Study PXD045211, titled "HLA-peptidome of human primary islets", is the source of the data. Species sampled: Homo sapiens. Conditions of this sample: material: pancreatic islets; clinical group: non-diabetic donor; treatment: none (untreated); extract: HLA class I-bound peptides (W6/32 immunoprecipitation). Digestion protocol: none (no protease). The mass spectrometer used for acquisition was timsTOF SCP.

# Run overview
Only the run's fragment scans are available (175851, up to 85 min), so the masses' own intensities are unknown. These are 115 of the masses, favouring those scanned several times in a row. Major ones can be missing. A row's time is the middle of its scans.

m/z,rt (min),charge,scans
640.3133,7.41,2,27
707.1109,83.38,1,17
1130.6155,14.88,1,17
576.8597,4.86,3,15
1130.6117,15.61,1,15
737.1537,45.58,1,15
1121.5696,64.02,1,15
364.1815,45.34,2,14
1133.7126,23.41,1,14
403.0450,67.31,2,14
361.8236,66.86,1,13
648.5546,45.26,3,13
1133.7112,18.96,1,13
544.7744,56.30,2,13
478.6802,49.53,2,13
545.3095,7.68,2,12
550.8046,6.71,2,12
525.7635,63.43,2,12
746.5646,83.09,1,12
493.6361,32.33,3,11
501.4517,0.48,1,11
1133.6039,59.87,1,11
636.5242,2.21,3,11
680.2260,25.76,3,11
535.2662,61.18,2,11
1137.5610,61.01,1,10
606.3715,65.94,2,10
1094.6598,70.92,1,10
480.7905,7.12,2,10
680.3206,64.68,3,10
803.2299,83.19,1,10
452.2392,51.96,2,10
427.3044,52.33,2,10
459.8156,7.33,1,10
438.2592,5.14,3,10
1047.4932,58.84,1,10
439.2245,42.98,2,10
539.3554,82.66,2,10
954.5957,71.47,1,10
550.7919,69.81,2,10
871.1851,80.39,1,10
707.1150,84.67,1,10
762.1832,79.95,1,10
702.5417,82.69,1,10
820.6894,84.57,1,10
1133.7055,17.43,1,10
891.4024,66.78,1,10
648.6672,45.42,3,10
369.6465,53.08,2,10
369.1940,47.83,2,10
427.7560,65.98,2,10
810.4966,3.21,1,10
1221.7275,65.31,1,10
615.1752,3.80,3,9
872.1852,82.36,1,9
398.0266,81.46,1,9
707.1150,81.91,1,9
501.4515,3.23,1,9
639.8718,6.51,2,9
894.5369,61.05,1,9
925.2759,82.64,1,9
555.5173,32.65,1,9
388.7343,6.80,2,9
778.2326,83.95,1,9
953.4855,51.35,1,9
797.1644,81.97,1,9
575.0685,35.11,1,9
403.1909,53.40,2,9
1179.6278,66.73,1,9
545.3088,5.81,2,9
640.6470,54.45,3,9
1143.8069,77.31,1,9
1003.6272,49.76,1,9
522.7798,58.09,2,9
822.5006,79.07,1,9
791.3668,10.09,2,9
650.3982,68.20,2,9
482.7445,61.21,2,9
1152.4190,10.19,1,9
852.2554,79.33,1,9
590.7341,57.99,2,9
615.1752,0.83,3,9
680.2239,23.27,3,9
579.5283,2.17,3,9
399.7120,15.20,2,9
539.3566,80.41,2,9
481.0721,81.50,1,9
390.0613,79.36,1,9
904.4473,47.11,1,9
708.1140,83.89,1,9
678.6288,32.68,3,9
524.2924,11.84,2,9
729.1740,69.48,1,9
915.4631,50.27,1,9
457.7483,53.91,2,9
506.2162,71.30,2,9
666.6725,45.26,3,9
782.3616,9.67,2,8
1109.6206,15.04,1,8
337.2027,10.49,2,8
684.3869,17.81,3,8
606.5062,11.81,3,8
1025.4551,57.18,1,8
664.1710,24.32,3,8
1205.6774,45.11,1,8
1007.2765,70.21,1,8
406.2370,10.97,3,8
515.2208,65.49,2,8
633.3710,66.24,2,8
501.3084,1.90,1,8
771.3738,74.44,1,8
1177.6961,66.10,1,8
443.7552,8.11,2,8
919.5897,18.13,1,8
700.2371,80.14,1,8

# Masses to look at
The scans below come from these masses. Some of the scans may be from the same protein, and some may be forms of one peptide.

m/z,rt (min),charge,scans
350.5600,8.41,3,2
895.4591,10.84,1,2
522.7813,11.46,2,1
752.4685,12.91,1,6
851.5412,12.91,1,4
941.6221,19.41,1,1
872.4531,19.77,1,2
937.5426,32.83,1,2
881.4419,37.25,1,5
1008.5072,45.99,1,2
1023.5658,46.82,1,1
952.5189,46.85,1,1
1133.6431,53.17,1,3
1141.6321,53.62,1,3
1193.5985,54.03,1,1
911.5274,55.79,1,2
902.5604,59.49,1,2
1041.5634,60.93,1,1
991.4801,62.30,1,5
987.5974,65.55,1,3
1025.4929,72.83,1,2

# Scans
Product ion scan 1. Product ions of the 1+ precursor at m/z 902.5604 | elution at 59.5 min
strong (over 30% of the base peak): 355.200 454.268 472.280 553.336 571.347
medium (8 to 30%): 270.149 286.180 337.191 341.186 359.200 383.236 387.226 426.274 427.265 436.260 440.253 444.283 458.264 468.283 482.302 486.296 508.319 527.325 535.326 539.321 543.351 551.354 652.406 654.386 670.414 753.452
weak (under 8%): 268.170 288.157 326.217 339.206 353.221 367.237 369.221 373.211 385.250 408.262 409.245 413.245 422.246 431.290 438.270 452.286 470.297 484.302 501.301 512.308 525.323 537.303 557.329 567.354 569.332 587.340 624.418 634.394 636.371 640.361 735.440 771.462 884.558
Hits:
1) ALTSVVVTL (firm)
From: Cyclin-dependent kinase 6 (CDK6, Q00534)
Peak assignments:
y4 431.290
b3 +ALT 286.180
b4 +S 373.211
b5 +V 472.280
b6 +V 571.347
b7 +V 670.414
b8 +T 771.462
b4-H2O 355.200
b5-H2O 454.268
b6-H2O 553.336
b7-H2O 652.406
b8-H2O 753.452
a5 444.283
a6 543.351
precursor-H2O 884.558
internal-TSV-H2O 270.149
internal-TSV 288.157
internal-SVVV 385.250
internal-TSVV 387.226

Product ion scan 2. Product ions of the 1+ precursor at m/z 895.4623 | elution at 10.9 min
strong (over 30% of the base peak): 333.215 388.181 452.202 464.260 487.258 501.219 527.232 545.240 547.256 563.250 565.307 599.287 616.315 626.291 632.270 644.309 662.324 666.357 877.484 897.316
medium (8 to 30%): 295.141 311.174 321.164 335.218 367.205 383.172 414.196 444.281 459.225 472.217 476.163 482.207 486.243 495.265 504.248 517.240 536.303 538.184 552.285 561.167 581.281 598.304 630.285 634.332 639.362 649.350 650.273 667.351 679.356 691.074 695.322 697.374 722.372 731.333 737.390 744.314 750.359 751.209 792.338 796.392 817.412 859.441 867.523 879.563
Hits:
1) GTATTMVSK (firm)
From: Bone morphogenetic protein receptor type-2 (BMPR2, Q13873)
Peak assignments:
y3 +VSK 333.215
y4 +M 464.260
y5 +T 565.307
y6 +T 666.357
y7 +A 737.390
b6 563.250
b7 +V 662.324
b5-H2O 414.196
b6-H2O 545.240
b7-H2O 644.309
b8-H2O 731.333
a7 634.332
y6 iso1 667.351

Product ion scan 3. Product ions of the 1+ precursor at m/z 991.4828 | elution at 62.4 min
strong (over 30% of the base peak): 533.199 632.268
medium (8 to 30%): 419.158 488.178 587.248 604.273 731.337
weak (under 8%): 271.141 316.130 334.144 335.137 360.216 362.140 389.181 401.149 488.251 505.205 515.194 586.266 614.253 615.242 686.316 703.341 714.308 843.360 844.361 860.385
Hits:
1) [Gln->pyro-Glu]-QSYGNVVEL (firm)
From: Ras GTPase-activating protein-binding protein 1 (G3BP1, Q13283)
Peak assignments:
y3 +VEL 360.216
b3 +[Gln->pyro-Glu]-QSY 362.140
b4 +G 419.158
b5 +N 533.199
b6 +V 632.268
b7 +V 731.337
b8 +E 860.385
b4-H2O 401.149
b5-H2O 515.194
b6-H2O 614.253
b6-NH3 615.242
b7-NH3 714.308
b8-NH3 843.360
a3 334.144
a5 505.205
a6 604.273
a7 703.341
internal-GNV 271.141
internal-YGN 335.137

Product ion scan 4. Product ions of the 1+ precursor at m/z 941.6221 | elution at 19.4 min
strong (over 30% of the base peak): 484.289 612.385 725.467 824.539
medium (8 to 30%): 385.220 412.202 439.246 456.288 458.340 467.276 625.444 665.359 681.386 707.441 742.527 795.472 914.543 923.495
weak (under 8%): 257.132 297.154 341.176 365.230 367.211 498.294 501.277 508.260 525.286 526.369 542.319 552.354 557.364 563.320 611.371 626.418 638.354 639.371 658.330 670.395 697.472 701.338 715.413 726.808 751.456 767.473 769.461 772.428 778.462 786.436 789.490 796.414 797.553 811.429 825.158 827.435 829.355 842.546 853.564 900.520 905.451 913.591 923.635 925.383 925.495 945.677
Hits:
1) AQGKVKLVV (firm)
From: Protein lin-7 homolog C (LIN7C, Q9NUP9)
Peak assignments:
y4 458.340
y7 +GKV 742.527
b4 385.220
b5 +V 484.289
b6 +K 612.385
b7 +L 725.467
b8 +V 824.539
y8-NH3 853.564
b4-H2O 367.211
a5 456.288
a7 697.472

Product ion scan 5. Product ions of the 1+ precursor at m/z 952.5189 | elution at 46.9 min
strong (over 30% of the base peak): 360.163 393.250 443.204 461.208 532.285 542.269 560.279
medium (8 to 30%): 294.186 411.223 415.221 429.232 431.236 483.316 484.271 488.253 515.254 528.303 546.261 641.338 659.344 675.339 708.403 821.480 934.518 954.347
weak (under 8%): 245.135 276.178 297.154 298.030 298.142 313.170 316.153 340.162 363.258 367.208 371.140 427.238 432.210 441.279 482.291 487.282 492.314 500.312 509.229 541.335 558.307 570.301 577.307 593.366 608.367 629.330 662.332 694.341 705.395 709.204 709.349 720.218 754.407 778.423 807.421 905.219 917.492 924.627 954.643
Hits:
1) MLDTVVFK (firm)
From: 26S proteasome non-ATPase regulatory subunit 14 (PSMD14, O00487)
Peak assignments:
y2 +FK 294.186
y3 +V 393.250
y4 +V 492.314
y5 +T 593.366
y6 +D 708.403
y7 +L 821.480
b2 +ML 245.135
b3 +D 360.163
b4 +T 461.208
b5 +V 560.279
b6 +V 659.344
b4-H2O 443.204
b5-H2O 542.269
b6-H2O 641.338
a5 532.285
precursor-H2O 934.518
internal-DTV-H2O 298.142
internal-DTV 316.153
internal-DTVV 415.221
internal-LDTV 429.232

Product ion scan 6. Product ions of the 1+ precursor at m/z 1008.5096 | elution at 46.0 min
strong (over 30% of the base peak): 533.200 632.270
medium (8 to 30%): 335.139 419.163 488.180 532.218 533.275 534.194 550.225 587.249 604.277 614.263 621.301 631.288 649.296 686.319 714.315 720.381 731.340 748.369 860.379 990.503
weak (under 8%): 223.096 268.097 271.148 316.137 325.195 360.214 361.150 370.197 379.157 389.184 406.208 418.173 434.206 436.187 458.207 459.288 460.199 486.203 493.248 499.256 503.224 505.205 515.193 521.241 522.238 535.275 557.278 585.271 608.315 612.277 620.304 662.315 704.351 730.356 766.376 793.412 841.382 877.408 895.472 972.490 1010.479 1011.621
Relative to scan 3, this peptide measures about 17.03 Da heavier. Recurring here: that scan's y3. Moved by the same mass: scan 3's b3 to 379.157, b4 to 436.187, b5 to 550.225, b6 to 649.296, b7 to 748.369.
Hits:
1) QSYGNVVEL (firm)
From: Ras GTPase-activating protein-binding protein 1 (G3BP1, Q13283)
Peak assignments:
y3 +VEL 360.214
y4 +V 459.288
y7 +YGN 793.412
b3 +QSY 379.157
b4 +G 436.187
b5 +N 550.225
b6 +V 649.296
b7 +V 748.369
b8 +E 877.408
b4-H2O 418.173
b4-NH3 419.163
b5-H2O 532.218
b5-NH3 533.200
b6-H2O 631.288
b6-NH3 632.270
b7-H2O 730.356
b7-NH3 731.340
b8-NH3 860.379
a5 522.238
a6 621.301
precursor-H2O 990.503
internal-YGN 335.139
internal-YGNV 434.206
b5-NH3 iso1 534.194

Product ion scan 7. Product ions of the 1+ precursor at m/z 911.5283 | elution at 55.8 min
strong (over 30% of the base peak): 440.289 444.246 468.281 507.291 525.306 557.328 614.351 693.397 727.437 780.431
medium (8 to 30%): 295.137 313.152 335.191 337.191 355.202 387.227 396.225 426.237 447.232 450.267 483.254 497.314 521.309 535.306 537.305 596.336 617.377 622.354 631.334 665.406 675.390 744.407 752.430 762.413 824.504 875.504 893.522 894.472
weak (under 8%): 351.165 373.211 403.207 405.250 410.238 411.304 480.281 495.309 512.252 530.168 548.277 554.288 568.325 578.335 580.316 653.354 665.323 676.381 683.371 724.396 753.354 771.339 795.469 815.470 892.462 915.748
Hits:
1) SPLGLGPASL (firm)
From: AP-4 complex subunit mu-1 (AP4M1, O00189)
Peak assignments:
y4 387.227
y5 +G 444.246
y6 +L 557.328
y7 +G 614.351
y8 +L 727.437
y9 +P 824.504
b4 355.202
b5 +L 468.281
b6 +G 525.306
b7 +P 622.354
b8 +A 693.397
b9 +S 780.431
y5-H2O 426.237
y7-H2O 596.336
b5-H2O 450.267
b6-H2O 507.291
b8-H2O 675.390
b9-H2O 762.413
a5 440.289
a6 497.314
a8 665.406
a9 752.430
precursor-H2O 893.522
internal-GPAS 313.152

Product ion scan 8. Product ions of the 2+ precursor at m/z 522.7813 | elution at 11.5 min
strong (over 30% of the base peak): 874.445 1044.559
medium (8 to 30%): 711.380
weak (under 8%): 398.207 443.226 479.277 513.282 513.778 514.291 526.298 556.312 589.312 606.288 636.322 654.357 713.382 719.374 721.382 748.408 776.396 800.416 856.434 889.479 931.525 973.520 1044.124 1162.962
Hits:
1) AVYGQKEIH (firm)
From: Ras GTPase-activating protein-binding protein 1 (G3BP1, Q13283)
Peak assignments:
y3 +EIH 398.207
y4 +K 526.298
y5 +Q 654.357
y6 +G 711.380
y7 +Y 874.445
y8 +V 973.520
b7 776.396
b8 +I 889.479
y7-H2O 856.434
a7 748.408
precursor-H2O++ 513.778
precursor 1044.559
internal-GQKE 443.226

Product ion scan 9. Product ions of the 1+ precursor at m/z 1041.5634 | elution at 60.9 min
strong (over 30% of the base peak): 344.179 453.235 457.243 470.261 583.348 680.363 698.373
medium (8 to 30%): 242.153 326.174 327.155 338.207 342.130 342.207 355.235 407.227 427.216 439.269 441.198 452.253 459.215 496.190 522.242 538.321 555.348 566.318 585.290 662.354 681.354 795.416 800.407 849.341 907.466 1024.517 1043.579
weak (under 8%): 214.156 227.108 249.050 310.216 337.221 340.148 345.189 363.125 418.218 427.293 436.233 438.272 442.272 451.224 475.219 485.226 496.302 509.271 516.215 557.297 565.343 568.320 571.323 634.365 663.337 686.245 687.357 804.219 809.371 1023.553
Hits:
1) QLLDLDPEV (firm)
From: Golgi phosphoprotein 3 (GOLPH3, Q9H4A6)
Peak assignments:
y3 +PEV 344.179
y4 +D 459.215
y7 +LDL 800.407
b2 +QL 242.153
b3 +L 355.235
b4 +D 470.261
b5 +L 583.348
b6 +D 698.373
b7 +P 795.416
y3-H2O 326.174
y4-H2O 441.198
b4-H2O 452.253
b4-NH3 453.235
b5-H2O 565.343
b5-NH3 566.318
b6-H2O 680.363
b6-NH3 681.354
a2 214.156
a4 442.272
a5 555.348
precursor-H2O 1023.553
precursor-NH3 1024.517
internal-DPE 342.130
internal-LLD 342.207

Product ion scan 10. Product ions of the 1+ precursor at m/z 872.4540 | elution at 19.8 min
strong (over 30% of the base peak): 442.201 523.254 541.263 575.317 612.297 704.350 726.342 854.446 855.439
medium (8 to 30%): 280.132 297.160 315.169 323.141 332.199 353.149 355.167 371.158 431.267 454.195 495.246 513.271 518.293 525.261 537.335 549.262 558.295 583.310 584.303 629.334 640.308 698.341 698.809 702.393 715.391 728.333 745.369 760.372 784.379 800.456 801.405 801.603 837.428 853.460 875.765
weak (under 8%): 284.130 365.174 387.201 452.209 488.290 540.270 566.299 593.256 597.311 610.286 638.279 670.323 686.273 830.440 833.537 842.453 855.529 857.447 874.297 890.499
Hits:
1) APEGSVANK (firm)
From: Ras GTPase-activating protein-binding protein 1 (G3BP1, Q13283)
Peak assignments:
y3 +ANK 332.199
y4 +V 431.267
y5 +S 518.293
y6 +G 575.317
y7 +E 704.350
y8 +P 801.405
b4 355.167
b5 +S 442.201
b6 +V 541.263
b7 +A 612.297
b8 +N 726.342
y6-NH3 558.295
y8-NH3 784.379
b6-H2O 523.254
a6 513.271
a7 584.303
a8 698.341
precursor-H2O 854.446
precursor-NH3 855.439
internal-PEG 284.130
internal-GSVA 315.169
internal-PEGS 371.158

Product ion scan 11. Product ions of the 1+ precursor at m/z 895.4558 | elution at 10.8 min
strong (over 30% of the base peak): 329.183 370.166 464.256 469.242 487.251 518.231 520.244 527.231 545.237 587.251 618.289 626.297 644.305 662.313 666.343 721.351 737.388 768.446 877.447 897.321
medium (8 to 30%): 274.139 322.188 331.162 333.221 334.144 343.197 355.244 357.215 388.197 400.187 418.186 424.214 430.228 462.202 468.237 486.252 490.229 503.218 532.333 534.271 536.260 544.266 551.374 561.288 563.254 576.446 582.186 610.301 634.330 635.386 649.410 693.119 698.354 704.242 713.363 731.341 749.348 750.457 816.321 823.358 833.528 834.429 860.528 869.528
The same precursor as scan 2 and at about the same time. The peaks in common include scan 2's b6, b7, y3, y4, y6 and y7.
Hits:
1) GTATTMVSK (firm)
From: Bone morphogenetic protein receptor type-2 (BMPR2, Q13873)
Peak assignments:
y3 +VSK 333.221
y4 +M 464.256
y6 +TT 666.343
y7 +A 737.388
b4 331.162
b6 +TM 563.254
b7 +V 662.313
b8 +S 749.348
b6-H2O 545.237
b7-H2O 644.305
b8-H2O 731.341
a7 634.330
a8 721.351
precursor-H2O 877.447
internal-TAT 274.139
internal-TTM 334.144

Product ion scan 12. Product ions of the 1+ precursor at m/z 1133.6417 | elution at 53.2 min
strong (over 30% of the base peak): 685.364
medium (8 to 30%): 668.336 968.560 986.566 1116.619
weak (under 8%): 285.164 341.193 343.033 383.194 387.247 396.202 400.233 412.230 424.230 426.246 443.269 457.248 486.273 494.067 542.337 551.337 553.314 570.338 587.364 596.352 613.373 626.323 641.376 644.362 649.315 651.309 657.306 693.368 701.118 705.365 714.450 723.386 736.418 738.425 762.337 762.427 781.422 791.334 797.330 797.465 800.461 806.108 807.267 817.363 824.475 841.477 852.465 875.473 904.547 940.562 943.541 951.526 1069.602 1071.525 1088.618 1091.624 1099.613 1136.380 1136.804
Hits:
1) RQTALDIAVF (firm)
From: NAD-capped RNA hydrolase NUDT12 (NUDT12, Q9BQG2)
Peak assignments:
b2 +RQ 285.164
b4 +TA 457.248
b5 +L 570.338
b6 +D 685.364
b9 +IAV 968.560
b5-NH3 553.314
b6-NH3 668.336
b7-NH3 781.422
b8-NH3 852.465
b9-NH3 951.526
a5 542.337
a9 940.562
precursor-NH3 1116.619

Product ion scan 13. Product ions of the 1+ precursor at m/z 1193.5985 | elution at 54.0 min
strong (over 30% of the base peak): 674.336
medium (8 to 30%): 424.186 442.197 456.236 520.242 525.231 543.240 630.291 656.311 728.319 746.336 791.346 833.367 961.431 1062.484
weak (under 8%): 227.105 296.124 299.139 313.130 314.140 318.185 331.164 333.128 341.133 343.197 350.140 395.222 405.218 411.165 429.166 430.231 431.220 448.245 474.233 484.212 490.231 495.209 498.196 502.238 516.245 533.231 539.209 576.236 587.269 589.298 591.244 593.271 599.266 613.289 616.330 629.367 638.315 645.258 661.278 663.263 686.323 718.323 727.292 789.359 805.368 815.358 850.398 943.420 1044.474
Hits:
1) GLFSDPESQTL (good)
From: Ubiquitin carboxyl-terminal hydrolase 4 (USP4, Q13107)
Peak assignments:
y4 448.245
y6 +PE 674.336
y7 +D 789.359
b3 +GLF 318.185
b4 +S 405.218
b5 +D 520.242
b7 +PE 746.336
b8 +S 833.367
b9 +Q 961.431
b10 +T 1062.484
y3-H2O 343.197
y4-H2O 430.231
y6-H2O 656.311
b5-H2O 502.238
b6-H2O 599.266
b7-H2O 728.319
b8-H2O 815.358
b9-H2O 943.420
b10-H2O 1044.474
a8 805.368
internal-PE 227.105
internal-PES-H2O 296.124
internal-PES 314.140
internal-FSD 350.140
internal-SDPE 429.166
internal-PESQ 442.197
internal-PESQT 543.240

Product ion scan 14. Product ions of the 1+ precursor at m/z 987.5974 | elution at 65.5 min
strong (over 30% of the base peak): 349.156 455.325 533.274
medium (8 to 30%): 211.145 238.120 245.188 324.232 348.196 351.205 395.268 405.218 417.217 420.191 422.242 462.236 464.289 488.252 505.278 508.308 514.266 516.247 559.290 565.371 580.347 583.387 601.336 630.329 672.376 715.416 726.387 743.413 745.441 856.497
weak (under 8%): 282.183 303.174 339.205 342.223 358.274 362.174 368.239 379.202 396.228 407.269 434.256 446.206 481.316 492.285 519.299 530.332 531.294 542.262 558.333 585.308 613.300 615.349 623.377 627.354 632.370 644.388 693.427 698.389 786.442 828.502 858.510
Hits:
1) ALYGQPLLL (firm)
From: Ubiquitin carboxyl-terminal hydrolase 4 (USP4, Q13107)
Peak assignments:
y2 +LL 245.188
y3 +L 358.274
y4 +P 455.325
y5 +Q 583.387
b3 +ALY 348.196
b4 +G 405.218
b5 +Q 533.274
b6 +P 630.329
b7 +L 743.413
b8 +L 856.497
y6-NH3 623.377
y7-NH3 786.442
b5-NH3 516.247
b6-NH3 613.300
b7-NH3 726.387
a5 505.278
a7 715.416
a8 828.502
internal-PLL 324.232
internal-QPL 339.205
internal-YGQ 349.156
internal-GQPL 396.228
internal-YGQP 446.206
internal-LYGQ 462.236

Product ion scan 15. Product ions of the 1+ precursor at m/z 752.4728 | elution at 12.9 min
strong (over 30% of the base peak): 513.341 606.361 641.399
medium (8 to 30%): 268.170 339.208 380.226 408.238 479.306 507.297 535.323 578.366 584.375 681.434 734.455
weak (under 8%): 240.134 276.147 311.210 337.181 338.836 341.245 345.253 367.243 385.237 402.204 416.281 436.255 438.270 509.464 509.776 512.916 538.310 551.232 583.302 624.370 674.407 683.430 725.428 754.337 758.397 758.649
Hits:
1) APAPAVVK (firm)
From: Large ribosomal subunit protein eL8 (RPL7A, P62424)
Peak assignments:
y3 +VVK 345.253
y4 +A 416.281
y5 +P 513.341
y6 +A 584.375
y7 +P 681.434
b3 +APA 240.134
b4 +P 337.181
b5 +A 408.238
b6 +V 507.297
b7 +V 606.361
a5 380.226
a6 479.306
a7 578.366
precursor-H2O 734.455
internal-PAV 268.170
internal-APAV 339.208
internal-PAPAV 436.255
internal-PAPAVV 535.323

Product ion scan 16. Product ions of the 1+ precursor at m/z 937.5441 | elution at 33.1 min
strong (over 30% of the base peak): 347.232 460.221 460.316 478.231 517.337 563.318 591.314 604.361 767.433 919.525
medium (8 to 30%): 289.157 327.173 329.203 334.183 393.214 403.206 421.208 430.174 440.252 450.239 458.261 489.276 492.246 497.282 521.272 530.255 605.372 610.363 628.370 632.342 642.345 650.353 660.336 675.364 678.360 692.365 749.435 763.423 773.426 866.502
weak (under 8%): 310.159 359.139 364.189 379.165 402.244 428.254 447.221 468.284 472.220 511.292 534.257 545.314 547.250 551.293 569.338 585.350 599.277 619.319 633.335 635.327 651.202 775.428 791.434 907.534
Hits:
1) AVYSGISLK (firm)
From: Unhealthy ribosome biogenesis protein 2 homolog (URB2, Q14146)
Peak assignments:
y3 +SLK 347.232
y4 +I 460.316
y5 +G 517.337
y6 +S 604.361
y7 +Y 767.433
y8 +V 866.502
b3 +AVY 334.183
b4 +S 421.208
b5 +G 478.231
b6 +I 591.314
b7 +S 678.360
b8 +L 791.434
y7-H2O 749.435
b4-H2O 403.206
b5-H2O 460.221
b7-H2O 660.336
b8-H2O 773.426
a4 393.214
a5 450.239
a6 563.318
a7 650.353
precursor-H2O 919.525
y6 iso1 605.372

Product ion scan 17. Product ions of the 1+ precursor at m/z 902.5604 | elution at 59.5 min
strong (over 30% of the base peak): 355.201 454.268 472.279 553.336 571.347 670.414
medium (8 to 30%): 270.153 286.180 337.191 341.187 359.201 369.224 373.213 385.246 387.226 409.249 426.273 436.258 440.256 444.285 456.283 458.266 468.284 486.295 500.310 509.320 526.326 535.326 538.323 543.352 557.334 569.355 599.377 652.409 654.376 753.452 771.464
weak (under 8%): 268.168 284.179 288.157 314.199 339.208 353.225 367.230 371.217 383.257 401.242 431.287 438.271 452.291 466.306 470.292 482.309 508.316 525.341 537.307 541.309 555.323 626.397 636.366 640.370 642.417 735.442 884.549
The same precursor as scan 1 and at about the same time. Shared peaks include that scan's b3, b4, b5, b6, b7, b8 and y4.
Hits:
1) ALTSVVVTL (firm)
From: Cyclin-dependent kinase 6 (CDK6, Q00534)
Peak assignments:
y4 431.287
b3 +ALT 286.180
b4 +S 373.213
b5 +V 472.279
b6 +V 571.347
b7 +V 670.414
b8 +T 771.464
y6-H2O 599.377
b4-H2O 355.201
b5-H2O 454.268
b6-H2O 553.336
b7-H2O 652.409
b8-H2O 753.452
a5 444.285
a6 543.352
a7 642.417
precursor-H2O 884.549
internal-TSV 288.157
internal-SVVV 385.246
internal-TSVV 387.226
internal-LTSV 401.242

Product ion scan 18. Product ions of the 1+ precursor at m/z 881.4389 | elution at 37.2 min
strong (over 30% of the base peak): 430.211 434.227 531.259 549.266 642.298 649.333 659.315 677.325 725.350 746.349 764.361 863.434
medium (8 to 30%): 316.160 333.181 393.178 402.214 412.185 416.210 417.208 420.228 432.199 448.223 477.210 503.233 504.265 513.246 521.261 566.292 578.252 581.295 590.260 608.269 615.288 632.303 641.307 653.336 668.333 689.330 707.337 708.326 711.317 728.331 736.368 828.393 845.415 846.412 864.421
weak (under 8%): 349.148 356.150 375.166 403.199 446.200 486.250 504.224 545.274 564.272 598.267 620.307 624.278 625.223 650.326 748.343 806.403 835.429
Hits:
1) GVGSFTQSV (firm)
From: NFX1-type zinc finger-containing protein 1 (ZNFX1, Q9P2E3)
Peak assignments:
y3 +QSV 333.181
y4 +T 434.227
y5 +F 581.295
y6 +S 668.333
y7 +G 725.350
b5 448.223
b6 +T 549.266
b7 +Q 677.325
b8 +S 764.361
y4-H2O 416.210
y4-NH3 417.208
y5-NH3 564.272
y6-H2O 650.326
y7-H2O 707.337
y7-NH3 708.326
y8-H2O 806.403
b5-H2O 430.211
b6-H2O 531.259
b7-H2O 659.315
b8-H2O 746.349
a5 420.228
a7 649.333
a8 736.368
precursor-H2O 863.434
precursor-NH3 864.421
internal-GSFT 393.178

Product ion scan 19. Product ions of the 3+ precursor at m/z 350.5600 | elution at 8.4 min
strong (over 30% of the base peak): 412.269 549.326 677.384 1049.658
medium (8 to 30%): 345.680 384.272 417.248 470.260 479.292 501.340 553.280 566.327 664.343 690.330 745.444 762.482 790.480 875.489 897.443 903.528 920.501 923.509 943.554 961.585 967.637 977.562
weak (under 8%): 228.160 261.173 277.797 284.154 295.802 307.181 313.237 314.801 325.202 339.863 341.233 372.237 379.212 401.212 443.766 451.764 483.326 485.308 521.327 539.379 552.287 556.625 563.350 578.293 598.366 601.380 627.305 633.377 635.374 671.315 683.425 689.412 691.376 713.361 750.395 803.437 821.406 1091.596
Hits:
1) RAIAHQLIK (firm)
From: NAD-capped RNA hydrolase NUDT12 (NUDT12, Q9BQG2)
Peak assignments:
y4 501.340
b3 +RAI 341.233
b4 +A 412.269
b5 +H 549.326
b6 +Q 677.384
b7 +L 790.480
b8 +I 903.528
y4-H2O 483.326
b8-NH3++ 443.766
a3 313.237
a4 384.272
a5 521.327
a7 762.482
precursor 1049.658
internal-HQL 379.212

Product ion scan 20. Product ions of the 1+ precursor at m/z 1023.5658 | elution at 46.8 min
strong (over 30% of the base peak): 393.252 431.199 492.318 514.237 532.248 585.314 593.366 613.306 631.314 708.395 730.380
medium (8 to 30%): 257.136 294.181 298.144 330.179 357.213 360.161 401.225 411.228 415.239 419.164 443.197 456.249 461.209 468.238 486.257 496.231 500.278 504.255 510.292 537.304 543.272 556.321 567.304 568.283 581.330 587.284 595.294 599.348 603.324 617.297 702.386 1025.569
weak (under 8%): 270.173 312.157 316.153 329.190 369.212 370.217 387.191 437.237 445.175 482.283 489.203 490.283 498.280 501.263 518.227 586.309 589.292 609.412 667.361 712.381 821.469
Compared with scan 5, the neutral mass is about 71.05 Da heavier. The peaks in common include that scan's y2, y3, y4, y5, y6 and y7. Moved by the same mass: that scan's b3 to 431.199 (b4 here), b4 to 532.248 (b5 here), b5 to 631.314 (b6 here), b6 to 730.380 (b7 here).
Hits:
1) AMLDTVVFK (firm)
From: 26S proteasome non-ATPase regulatory subunit 14 (PSMD14, O00487)
Peak assignments:
y2 +FK 294.181
y3 +V 393.252
y4 +V 492.318
y5 +T 593.366
y6 +D 708.395
y7 +L 821.469
b4 431.199
b5 +T 532.248
b6 +V 631.314
b7 +V 730.380
b5-H2O 514.237
b6-H2O 613.306
b7-H2O 712.381
a5 504.255
a6 603.324
a7 702.386
internal-DTV-H2O 298.144
internal-DTV 316.153
internal-MLD 360.161
internal-MLDT 461.209

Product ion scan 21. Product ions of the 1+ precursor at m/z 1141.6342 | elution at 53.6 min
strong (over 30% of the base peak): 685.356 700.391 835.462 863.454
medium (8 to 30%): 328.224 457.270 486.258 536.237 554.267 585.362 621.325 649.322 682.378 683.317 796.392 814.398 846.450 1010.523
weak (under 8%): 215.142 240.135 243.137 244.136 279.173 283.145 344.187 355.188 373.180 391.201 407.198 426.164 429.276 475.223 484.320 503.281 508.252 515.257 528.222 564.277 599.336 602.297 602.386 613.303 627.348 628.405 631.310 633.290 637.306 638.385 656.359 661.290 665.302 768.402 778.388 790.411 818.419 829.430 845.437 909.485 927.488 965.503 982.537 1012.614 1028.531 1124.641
Hits:
1) TLLEKDYFL (firm)
From: Serine/threonine-protein phosphatase 4 regulatory subunit 1 (PPP4R1, Q8TF05)
Peak assignments:
y2 +FL 279.173
y5 +KDY 685.356
y6 +E 814.398
y7 +L 927.488
b2 +TL 215.142
b3 +L 328.224
b4 +E 457.270
b5 +K 585.362
b6 +D 700.391
b7 +Y 863.454
b8 +F 1010.523
y6-H2O 796.392
y7-H2O 909.485
b6-H2O 682.378
b7-H2O 845.437
a4 429.276
a7 835.462
a8 982.537
internal-LE 243.137
internal-KDY 407.198
internal-DYF 426.164
internal-LLEK 484.320
internal-LEKD 486.258
internal-EKDY 536.237
internal-KDYF 554.267

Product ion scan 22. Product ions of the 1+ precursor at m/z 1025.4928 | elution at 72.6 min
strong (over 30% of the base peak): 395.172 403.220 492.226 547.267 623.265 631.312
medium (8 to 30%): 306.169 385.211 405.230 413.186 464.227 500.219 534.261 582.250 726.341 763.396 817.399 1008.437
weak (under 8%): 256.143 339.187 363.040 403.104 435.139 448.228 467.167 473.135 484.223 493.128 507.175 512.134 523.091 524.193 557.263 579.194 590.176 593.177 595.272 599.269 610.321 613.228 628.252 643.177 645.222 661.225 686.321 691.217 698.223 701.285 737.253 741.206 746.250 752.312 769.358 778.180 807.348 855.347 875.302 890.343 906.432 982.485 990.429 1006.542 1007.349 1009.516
Hits:
1) [Gln->pyro-Glu]-QPWPMPSSL (firm)
From: NAD-capped RNA hydrolase NUDT12 (NUDT12, Q9BQG2)
Peak assignments:
y3 +SSL 306.169
y4 +P 403.220
y5 +M 534.261
y6 +P 631.312
y7 +W 817.399
b3 +[Gln->pyro-Glu]-QPW 395.172
b4 +P 492.226
b5 +M 623.265
b7 +PS 807.348
y4-H2O 385.211
a4 464.227
a5 595.272
precursor-NH3 1008.437
internal-PMPS 413.186
internal-PMPSS 500.219

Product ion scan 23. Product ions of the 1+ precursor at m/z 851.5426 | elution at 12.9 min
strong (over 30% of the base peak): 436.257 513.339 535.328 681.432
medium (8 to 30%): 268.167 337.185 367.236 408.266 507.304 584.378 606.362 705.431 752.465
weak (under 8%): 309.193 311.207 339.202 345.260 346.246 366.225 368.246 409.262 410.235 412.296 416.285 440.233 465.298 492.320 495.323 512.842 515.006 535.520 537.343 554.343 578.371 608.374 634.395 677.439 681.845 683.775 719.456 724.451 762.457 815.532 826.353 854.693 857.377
Against scan 15, this peptide measures about 99.07 Da heavier. Shared peaks include that scan's y4, y5, y6 and y7. Shifted by that mass: scan 15's b3 to 339.202 (b4 here), b4 to 436.257 (b5 here), b5 to 507.304 (b6 here), b6 to 606.362 (b7 here), b7 to 705.431 (b8 here).
Hits:
1) VAPAPAVVK (firm)
From: Large ribosomal subunit protein eL8 (RPL7A, P62424)
Peak assignments:
y4 416.285
y5 +P 513.339
y6 +A 584.378
y7 +P 681.432
y8 +A 752.465
b3 +VAP 268.167
b4 +A 339.202
b5 +P 436.257
b6 +A 507.304
b7 +V 606.362
b8 +V 705.431
a4 311.207
a5 408.266
a7 578.371
a8 677.439
internal-APAP 337.185
internal-PAVV 367.236
internal-PAPAVV 535.328
internal-PAVV iso1 368.246

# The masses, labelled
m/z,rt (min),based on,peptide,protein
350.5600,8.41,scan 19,RAIAHQLIK,NUDT12
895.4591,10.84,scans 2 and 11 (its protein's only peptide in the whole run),GTATTMVSK,BMPR2 (rests on one peptide)
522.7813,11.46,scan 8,AVYGQKEIH,G3BP1
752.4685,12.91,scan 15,APAPAVVK,RPL7A
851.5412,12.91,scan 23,VAPAPAVVK,RPL7A
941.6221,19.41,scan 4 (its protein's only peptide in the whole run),AQGKVKLVV,LIN7C (rests on one peptide)
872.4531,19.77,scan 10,APEGSVANK,G3BP1
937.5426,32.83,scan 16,AVYSGISLK,URB2
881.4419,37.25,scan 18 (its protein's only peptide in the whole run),GVGSFTQSV,ZNFX1 (rests on one peptide)
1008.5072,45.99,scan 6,QSYGNVVEL,G3BP1
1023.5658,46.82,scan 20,AMLDTVVFK,PSMD14
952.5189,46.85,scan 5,MLDTVVFK,PSMD14
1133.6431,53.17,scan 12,RQTALDIAVF,NUDT12
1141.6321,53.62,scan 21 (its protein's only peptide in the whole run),TLLEKDYFL,PPP4R1 (rests on one peptide)
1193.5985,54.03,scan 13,GLFSDPESQTL,USP4
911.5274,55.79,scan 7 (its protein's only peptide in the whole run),SPLGLGPASL,AP4M1 (rests on one peptide)
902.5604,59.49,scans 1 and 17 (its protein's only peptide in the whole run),ALTSVVVTL,CDK6 (rests on one peptide)
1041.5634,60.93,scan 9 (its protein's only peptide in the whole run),QLLDLDPEV,GOLPH3 (rests on one peptide)
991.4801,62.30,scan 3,[Gln->pyro-Glu]-QSYGNVVEL,G3BP1
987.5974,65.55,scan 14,ALYGQPLLL,USP4
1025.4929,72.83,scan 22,[Gln->pyro-Glu]-QPWPMPSSL,NUDT12

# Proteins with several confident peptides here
- Scans 3, 6, 8 and 10: 3 peptides of Ras GTPase-activating protein-binding protein 1 (G3BP1, Q13283). These scans cover residues 54-62, 115-123 and 361-369 of its 466 residues.
- Scans 5 and 20: 2 peptides of 26S proteasome non-ATPase regulatory subunit 14 (PSMD14, O00487). These scans cover residues 302-310 of its 310 residues.
- Scans 12, 19 and 22: 3 peptides of NAD-capped RNA hydrolase NUDT12 (NUDT12, Q9BQG2). These scans cover residues 79-88, 388-396 and 445-453 of its 462 residues.
- Scans 13 and 14: 2 peptides of Ubiquitin carboxyl-terminal hydrolase 4 (USP4, Q13107). These scans cover residues 73-83 and 599-607 of its 963 residues.
- Scans 15 and 23: 2 peptides of Large ribosomal subunit protein eL8 (RPL7A, P62424). These scans cover residues 12-20 of its 266 residues.